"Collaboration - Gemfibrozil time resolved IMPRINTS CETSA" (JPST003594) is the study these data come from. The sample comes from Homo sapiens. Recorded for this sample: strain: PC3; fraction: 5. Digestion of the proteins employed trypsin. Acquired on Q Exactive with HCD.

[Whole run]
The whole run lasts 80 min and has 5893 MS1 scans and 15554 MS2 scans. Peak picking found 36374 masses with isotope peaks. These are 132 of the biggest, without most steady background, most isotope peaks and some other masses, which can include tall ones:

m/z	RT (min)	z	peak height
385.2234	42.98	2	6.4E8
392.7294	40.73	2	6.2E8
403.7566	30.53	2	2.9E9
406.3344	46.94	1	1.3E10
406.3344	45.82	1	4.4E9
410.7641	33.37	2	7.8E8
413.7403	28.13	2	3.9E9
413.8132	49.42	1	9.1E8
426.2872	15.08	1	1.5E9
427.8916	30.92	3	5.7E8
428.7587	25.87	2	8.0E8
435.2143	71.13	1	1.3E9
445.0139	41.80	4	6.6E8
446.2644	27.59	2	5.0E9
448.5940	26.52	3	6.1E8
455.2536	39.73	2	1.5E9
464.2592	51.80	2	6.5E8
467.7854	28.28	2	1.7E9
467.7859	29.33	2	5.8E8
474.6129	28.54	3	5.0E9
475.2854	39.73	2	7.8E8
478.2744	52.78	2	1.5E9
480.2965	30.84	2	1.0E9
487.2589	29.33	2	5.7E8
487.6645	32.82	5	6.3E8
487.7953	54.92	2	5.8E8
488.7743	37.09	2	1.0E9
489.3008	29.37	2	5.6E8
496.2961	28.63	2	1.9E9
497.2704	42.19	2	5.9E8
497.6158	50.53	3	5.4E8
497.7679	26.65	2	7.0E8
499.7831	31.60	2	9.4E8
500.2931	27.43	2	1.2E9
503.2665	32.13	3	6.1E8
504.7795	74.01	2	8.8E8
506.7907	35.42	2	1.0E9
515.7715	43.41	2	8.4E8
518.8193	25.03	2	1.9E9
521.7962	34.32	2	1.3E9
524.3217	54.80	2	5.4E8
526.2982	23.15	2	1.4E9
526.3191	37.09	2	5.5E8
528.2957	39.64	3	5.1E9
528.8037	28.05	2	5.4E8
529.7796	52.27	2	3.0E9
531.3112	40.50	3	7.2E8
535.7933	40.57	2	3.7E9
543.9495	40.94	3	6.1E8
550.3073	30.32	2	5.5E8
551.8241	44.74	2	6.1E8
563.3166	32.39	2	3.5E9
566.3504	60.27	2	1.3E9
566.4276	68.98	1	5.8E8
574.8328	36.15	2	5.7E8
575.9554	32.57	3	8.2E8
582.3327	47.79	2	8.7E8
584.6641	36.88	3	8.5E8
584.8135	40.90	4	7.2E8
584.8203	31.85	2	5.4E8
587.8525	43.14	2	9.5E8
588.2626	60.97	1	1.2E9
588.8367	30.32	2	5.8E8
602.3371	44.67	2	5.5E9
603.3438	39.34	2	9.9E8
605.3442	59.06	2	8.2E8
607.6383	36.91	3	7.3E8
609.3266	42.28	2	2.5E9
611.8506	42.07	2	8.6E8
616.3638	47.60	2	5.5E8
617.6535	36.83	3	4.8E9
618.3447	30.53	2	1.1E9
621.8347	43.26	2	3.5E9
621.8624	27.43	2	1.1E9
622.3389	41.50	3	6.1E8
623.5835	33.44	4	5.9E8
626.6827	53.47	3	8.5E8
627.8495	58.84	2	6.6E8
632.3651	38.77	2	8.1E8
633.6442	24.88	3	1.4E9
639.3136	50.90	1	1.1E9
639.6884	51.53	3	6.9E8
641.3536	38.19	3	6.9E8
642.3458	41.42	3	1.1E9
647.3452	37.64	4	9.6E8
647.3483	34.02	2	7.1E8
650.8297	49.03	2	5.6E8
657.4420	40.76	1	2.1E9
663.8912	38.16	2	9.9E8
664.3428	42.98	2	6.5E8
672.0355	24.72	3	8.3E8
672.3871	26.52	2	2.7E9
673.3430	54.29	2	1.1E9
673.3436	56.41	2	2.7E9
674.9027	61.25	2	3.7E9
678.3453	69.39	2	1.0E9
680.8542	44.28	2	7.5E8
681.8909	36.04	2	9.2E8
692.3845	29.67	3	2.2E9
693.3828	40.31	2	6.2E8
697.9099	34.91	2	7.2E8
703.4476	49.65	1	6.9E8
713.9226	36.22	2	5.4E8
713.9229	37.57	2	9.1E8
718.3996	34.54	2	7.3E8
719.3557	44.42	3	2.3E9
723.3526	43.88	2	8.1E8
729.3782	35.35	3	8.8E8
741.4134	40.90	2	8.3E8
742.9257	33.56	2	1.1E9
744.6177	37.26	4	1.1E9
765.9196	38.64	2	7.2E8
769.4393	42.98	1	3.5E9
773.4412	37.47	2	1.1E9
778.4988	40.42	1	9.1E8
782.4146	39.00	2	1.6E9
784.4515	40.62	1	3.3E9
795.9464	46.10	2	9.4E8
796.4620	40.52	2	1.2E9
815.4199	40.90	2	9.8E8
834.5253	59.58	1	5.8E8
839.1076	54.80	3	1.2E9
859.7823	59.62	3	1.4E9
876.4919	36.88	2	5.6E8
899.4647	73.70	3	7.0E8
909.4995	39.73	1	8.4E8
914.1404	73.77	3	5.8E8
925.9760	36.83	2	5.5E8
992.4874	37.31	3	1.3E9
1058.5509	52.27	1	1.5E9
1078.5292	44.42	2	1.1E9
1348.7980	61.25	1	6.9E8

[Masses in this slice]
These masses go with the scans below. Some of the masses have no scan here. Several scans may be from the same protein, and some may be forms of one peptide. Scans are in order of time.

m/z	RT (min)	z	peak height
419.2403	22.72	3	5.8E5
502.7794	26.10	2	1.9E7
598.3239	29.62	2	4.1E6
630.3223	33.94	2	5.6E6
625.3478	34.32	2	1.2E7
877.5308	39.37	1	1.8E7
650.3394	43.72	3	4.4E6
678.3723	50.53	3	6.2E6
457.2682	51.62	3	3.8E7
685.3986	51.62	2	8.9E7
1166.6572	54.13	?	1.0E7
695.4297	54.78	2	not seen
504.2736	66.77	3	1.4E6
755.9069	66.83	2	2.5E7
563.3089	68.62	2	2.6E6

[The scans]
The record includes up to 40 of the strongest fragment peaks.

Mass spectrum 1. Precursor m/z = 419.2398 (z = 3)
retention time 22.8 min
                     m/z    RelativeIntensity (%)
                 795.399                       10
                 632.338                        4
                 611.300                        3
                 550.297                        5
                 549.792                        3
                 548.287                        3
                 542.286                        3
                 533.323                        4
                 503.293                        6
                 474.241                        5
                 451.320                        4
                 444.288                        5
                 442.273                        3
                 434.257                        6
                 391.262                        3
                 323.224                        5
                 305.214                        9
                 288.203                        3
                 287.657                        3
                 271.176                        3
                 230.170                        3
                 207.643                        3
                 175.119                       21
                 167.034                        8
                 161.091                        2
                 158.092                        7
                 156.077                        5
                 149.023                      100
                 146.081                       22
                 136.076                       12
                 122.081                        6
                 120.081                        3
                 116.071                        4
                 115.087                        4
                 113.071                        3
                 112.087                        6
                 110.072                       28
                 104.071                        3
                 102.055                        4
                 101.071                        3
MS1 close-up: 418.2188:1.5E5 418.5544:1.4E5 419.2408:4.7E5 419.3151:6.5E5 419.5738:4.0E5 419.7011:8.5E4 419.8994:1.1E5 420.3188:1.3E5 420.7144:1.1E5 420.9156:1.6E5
What each peak is: y1 175.119, y2 288.203, y4 503.293, y5 632.338, y6 795.399, y1-NH3 158.092, y2-NH3 271.176, imm(Q) 101.071, imm(E) 102.055, imm(R-NH3) 112.087, imm(Y) 136.076, cleaved tag 305.214
Putative IDs:
- [+304.2071]-RYESQLR: firm
From: Prefoldin subunit 6 (PFDN6, O15212)

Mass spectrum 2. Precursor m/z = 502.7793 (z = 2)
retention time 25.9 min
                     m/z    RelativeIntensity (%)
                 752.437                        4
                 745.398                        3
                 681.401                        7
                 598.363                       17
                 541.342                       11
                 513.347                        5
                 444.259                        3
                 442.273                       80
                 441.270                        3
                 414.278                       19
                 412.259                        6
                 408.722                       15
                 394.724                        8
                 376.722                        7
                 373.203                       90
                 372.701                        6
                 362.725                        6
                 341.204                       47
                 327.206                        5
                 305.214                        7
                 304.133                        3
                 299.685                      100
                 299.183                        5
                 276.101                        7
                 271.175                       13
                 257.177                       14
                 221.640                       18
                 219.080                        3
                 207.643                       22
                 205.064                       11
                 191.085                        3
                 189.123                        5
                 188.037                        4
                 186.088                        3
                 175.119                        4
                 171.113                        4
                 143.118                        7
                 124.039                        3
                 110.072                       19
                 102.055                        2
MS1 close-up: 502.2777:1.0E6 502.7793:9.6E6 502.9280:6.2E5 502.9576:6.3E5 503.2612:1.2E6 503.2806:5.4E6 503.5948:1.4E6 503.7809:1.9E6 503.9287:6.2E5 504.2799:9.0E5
What each peak is: y2 189.123, b1 442.273, b2 541.342, b3 598.363, b4 745.398, b4²⁺ 373.203, b5²⁺ 408.722, y2-H2O 171.113, b4-CH4SO 681.401, b5-CH4SO 752.437, a1 414.278, a2 513.347, M[+15.9949]A-CO internal 191.085, GM[+15.9949] internal 205.064, M[+15.9949]A internal 219.080, GM[+15.9949]A internal 276.101, VGM[+15.9949] internal 304.133, imm(H) 110.072, cleaved tag 305.214
Putative IDs:
- [+304.2071]-HVGM[+15.9949]AVA: firm
From: Proteasome subunit alpha type-3 (PSMA3, P25788)

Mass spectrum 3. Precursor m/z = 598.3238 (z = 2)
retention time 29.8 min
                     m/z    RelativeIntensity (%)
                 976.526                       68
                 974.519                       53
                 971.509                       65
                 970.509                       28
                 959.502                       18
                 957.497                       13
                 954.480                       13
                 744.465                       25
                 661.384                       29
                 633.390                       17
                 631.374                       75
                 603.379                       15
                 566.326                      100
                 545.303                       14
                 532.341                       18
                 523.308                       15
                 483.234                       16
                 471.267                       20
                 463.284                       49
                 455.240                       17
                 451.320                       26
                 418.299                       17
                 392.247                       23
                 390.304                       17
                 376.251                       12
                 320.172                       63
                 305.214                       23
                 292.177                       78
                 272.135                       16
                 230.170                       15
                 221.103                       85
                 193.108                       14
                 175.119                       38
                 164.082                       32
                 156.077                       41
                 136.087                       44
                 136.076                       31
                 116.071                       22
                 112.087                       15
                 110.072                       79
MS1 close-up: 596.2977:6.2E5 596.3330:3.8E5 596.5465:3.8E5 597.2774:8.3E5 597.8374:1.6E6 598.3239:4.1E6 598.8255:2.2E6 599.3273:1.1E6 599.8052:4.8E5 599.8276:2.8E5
What each peak is: y1 175.119, b1 418.299, b2 532.341, b3 661.384, y2-NH3 272.135, y4-CH4SO 471.267, a1 390.304, a3 633.390, p-CH4SO²⁺ 566.326, imm(R-NH3) 112.087, cleaved tag 305.214
Putative IDs:
- [+304.2071]-INEM[+15.9949]VNR: good
From: N-acetyl-D-glucosamine kinase (NAGK, Q9UJ70)

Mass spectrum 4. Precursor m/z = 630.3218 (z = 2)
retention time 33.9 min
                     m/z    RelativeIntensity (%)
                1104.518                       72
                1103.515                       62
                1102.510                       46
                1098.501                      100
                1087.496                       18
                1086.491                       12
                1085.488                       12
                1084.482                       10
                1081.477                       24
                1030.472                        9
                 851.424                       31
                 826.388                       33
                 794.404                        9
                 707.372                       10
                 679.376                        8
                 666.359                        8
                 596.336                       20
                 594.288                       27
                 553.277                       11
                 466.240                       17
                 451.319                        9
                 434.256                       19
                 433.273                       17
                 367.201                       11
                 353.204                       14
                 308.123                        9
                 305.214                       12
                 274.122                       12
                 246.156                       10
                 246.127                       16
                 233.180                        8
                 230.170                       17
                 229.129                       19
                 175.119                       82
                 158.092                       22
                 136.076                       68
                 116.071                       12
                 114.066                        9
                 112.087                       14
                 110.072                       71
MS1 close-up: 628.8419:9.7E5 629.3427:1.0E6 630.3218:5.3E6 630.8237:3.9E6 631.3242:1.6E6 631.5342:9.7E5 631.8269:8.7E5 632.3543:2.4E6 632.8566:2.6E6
What each peak is: y1 175.119, y2 246.156, y4 466.240, y5 553.277, y6 666.359, y7 826.388, b1 434.256, b2 594.288, b3 707.372, b4 794.404, b5 851.424, y1-NH3 158.092, y2-NH3 229.129, a3 679.376, SGY internal 308.123, imm(R-NH3) 112.087, imm(Y) 136.076, cleaved tag 305.214
Putative IDs:
- [+304.2071]-EC[+57.0215]ISGYAR: firm
From: Protein disulfide isomerase CRELD2 (CRELD2, Q6UXH1)

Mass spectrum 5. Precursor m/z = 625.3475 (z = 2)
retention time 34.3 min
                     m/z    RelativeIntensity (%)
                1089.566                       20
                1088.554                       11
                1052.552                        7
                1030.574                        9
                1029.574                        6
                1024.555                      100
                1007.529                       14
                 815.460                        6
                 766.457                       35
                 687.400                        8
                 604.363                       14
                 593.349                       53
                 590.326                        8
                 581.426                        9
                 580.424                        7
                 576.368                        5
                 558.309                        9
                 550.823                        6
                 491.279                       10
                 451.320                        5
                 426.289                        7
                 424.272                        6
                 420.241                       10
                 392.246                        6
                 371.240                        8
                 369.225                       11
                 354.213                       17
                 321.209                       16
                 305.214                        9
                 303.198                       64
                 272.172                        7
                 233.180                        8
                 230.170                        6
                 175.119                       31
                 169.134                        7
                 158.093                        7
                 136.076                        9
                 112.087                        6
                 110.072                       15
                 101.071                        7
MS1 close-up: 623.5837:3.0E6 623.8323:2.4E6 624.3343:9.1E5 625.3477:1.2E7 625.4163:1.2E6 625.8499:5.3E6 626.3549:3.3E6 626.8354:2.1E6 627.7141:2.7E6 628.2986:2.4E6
What each peak is: y1 175.119, y3 371.240, b1 420.241, b2 491.279, b3 604.363, y1-NH3 158.093, y3-NH3 354.213, y7-CH4SO 766.457, b4-CH4SO 687.400, b5-CH4SO 815.460, a1 392.246, a3 576.368, p-CH4SO²⁺ 593.349, imm(Q) 101.071, imm(R-NH3) 112.087, cleaved tag 305.214
Putative IDs:
- [+304.2071]-DALM[+15.9949]QPVR: firm
From: Vacuolar protein sorting-associated protein 4B (VPS4B, O75351)

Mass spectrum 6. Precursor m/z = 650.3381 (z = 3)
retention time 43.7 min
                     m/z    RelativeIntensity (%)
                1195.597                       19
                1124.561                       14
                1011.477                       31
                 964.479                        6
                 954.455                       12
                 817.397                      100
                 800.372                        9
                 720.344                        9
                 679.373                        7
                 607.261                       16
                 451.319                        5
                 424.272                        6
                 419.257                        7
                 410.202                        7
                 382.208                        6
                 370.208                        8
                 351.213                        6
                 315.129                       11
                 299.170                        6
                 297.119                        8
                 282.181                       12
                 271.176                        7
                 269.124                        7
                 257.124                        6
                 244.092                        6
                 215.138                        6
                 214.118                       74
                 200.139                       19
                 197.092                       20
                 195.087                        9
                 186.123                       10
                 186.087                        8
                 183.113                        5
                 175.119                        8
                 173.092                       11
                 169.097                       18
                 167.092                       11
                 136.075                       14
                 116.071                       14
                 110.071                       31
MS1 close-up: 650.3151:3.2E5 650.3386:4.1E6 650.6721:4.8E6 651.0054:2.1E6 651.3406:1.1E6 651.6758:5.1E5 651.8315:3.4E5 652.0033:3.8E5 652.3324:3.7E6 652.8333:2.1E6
What each peak is: no ion series assigned
Putative IDs: no reliable match

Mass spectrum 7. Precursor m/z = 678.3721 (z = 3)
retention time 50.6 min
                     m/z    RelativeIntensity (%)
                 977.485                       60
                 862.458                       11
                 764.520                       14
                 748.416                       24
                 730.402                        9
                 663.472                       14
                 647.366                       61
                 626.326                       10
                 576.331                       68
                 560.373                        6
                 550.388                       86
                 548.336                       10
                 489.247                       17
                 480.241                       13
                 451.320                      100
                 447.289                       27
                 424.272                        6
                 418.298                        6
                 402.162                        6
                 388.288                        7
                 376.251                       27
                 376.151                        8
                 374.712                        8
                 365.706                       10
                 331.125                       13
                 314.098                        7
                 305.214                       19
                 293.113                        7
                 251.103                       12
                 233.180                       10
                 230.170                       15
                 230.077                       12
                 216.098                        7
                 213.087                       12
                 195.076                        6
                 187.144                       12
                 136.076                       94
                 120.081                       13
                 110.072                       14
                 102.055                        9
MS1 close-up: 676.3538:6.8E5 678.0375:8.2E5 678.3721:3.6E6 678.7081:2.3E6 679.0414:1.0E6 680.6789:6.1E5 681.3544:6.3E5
What each peak is: y1 451.320, y2 550.388, y3 663.472, y4 764.520, b1 376.251, b2 447.289, b3 576.331, b4 647.366, b5 748.416, b6 862.458, b7 977.485, b5-H2O 730.402, a3 548.336, TN internal 216.098, ND internal 230.077, YE internal 293.113, TND internal 331.125, ATND internal 402.162, imm(E) 102.055, imm(Y) 136.076, cleaved tag 305.214
Putative IDs:
- [+304.2071]-AAEATNDYETLVK[+304.2071]: firm
From: DNA excision repair protein ERCC-6-like (ERCC6L, Q2NKX8)

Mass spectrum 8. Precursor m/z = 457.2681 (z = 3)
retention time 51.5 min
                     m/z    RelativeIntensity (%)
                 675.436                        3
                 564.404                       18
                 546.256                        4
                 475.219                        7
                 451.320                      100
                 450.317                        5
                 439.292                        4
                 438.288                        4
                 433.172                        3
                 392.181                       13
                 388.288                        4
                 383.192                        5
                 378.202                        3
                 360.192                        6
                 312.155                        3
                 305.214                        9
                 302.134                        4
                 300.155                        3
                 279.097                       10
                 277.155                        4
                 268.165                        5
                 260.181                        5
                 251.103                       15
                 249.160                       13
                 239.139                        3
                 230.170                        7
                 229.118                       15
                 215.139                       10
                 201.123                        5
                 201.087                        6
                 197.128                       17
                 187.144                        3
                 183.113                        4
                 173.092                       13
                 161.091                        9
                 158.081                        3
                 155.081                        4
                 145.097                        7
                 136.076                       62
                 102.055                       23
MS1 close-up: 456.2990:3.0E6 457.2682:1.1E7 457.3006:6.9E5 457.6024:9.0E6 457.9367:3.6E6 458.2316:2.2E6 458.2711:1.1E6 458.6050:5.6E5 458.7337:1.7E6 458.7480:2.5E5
What each peak is: y1 451.320, y2 564.404, b2 229.118, b3 392.181, y3-H2O 675.436, a2 201.123, TA-CO internal 145.097, TA-H2O internal 155.081, TA internal 173.092, IT-CO internal 187.144, IT-H2O internal 197.128, AE internal 201.087, IT internal 215.139, YI-CO internal 249.160, DY-CO internal 251.103, YI internal 277.155, DY internal 279.097, TAE internal 302.134, YIT-H2O internal 360.192, YIT internal 378.202, imm(E) 102.055, imm(Y) 136.076, cleaved tag 305.214
Putative IDs:
- LDYITAEIK[+304.2071]: firm
From: Prefoldin subunit 6 (PFDN6, O15212)

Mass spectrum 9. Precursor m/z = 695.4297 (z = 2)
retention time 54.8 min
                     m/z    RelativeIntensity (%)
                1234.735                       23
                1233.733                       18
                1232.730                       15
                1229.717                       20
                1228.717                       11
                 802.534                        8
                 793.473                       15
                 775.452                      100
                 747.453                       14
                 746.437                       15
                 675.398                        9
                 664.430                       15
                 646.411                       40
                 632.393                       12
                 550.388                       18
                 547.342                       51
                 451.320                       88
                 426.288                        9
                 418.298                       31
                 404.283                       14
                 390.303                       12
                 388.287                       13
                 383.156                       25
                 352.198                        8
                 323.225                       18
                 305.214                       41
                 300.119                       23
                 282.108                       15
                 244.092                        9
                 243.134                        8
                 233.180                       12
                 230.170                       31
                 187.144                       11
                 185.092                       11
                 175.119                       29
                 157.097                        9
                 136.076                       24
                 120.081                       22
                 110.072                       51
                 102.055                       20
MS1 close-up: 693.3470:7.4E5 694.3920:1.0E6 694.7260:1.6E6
What each peak is: y1 175.119, b1 418.298, b5 802.534, a1 390.303, imm(H) 110.072, imm(Y) 136.076, cleaved tag 305.214
Putative IDs:
- [+304.2071]-LGILTHLYR: good
From: N-acetyl-D-glucosamine kinase (NAGK, Q9UJ70)

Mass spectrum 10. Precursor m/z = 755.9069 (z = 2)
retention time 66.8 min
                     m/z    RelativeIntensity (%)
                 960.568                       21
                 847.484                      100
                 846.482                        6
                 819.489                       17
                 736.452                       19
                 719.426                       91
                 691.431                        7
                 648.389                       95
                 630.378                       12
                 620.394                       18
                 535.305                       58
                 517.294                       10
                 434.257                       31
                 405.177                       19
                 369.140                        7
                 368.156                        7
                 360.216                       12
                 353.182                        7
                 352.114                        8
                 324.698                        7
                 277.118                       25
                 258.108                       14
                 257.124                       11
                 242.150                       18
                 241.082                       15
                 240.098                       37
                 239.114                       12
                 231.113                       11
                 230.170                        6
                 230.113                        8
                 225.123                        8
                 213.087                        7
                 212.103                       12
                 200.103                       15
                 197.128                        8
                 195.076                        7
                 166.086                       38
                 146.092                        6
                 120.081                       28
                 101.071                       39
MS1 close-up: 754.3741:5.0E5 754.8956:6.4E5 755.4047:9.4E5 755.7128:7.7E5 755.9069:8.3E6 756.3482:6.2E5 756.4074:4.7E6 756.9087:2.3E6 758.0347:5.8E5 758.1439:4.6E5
What each peak is: y1 166.086, b1 434.257, b2 535.305, b3 648.389, b4 719.426, b5 847.484, b6 960.568, y2-H2O 277.118, y3-H2O 405.177, b2-H2O 517.294, b3-H2O 630.378, a3 620.394, a4 691.431, a5 819.489, AQ internal 200.103, QE-CO internal 230.113, QE-H2O internal 240.098, QL internal 242.150, QQ internal 257.124, QE internal 258.108, imm(Q) 101.071, imm(F) 120.081
Putative IDs:
- [+304.2071]-ETLAQLQQEF: firm
From: Prefoldin subunit 6 (PFDN6, O15212)

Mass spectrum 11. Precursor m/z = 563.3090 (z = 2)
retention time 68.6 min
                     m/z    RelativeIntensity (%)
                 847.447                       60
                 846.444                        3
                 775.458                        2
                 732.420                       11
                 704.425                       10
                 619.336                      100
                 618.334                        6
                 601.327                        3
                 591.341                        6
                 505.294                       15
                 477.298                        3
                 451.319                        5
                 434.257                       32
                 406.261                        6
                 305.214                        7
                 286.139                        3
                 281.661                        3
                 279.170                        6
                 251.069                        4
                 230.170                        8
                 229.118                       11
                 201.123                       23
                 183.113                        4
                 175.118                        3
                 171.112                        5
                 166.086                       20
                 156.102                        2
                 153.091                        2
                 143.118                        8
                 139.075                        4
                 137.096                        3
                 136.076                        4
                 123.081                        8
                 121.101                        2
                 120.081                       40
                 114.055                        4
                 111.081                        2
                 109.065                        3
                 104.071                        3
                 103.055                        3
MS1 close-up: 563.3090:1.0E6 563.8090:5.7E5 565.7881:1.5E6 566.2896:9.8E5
What each peak is: y1 166.086, y2 279.170, b1 434.257, b2 505.294, b4 619.336, b5 732.420, b6 847.447, b4-H2O 601.327, a1 406.261, a2 477.298, a4 591.341, a5 704.425, GI-CO internal 143.118, GI internal 171.112, ID-CO internal 201.123, ID internal 229.118, GID internal 286.139, imm(F) 120.081, cleaved tag 305.214
Putative IDs:
- [+304.2071]-EAGGIDLF: firm
From: Glucosamine-6-phosphate deaminase 2 (GNPDA2, Q8TDQ7)

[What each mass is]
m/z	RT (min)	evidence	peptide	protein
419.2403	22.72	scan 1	[+304.2071]-RYESQLR	PFDN6
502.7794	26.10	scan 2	[+304.2071]-HVGM[+15.9949]AVA	PSMA3
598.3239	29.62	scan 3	[+304.2071]-INEM[+15.9949]VNR	NAGK
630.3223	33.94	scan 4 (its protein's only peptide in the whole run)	[+304.2071]-EC[+57.0215]ISGYAR	CRELD2 (rests on one peptide)
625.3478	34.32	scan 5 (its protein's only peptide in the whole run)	[+304.2071]-DALM[+15.9949]QPVR	VPS4B (rests on one peptide)
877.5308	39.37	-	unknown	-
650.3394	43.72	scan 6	unknown	-
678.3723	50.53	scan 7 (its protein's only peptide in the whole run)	[+304.2071]-AAEATNDYETLVK[+304.2071]	ERCC6L (rests on one peptide)
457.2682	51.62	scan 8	LDYITAEIK[+304.2071]	PFDN6
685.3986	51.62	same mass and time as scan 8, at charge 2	LDYITAEIK[+304.2071]	PFDN6
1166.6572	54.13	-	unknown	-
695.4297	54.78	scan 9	[+304.2071]-LGILTHLYR	NAGK
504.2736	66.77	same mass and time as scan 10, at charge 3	[+304.2071]-ETLAQLQQEF	PFDN6
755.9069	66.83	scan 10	[+304.2071]-ETLAQLQQEF	PFDN6
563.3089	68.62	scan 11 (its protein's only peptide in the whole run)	[+304.2071]-EAGGIDLF	GNPDA2 (rests on one peptide)

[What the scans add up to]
- Scans 1, 8 and 10: 3 peptides of Prefoldin subunit 6 (PFDN6, O15212). These scans cover residues 80-95 and 106-115 of its 129 residues.
- Scans 3 and 9: 2 peptides of N-acetyl-D-glucosamine kinase (NAGK, Q9UJ70). These scans cover residues 49-55 and 198-206 of its 344 residues.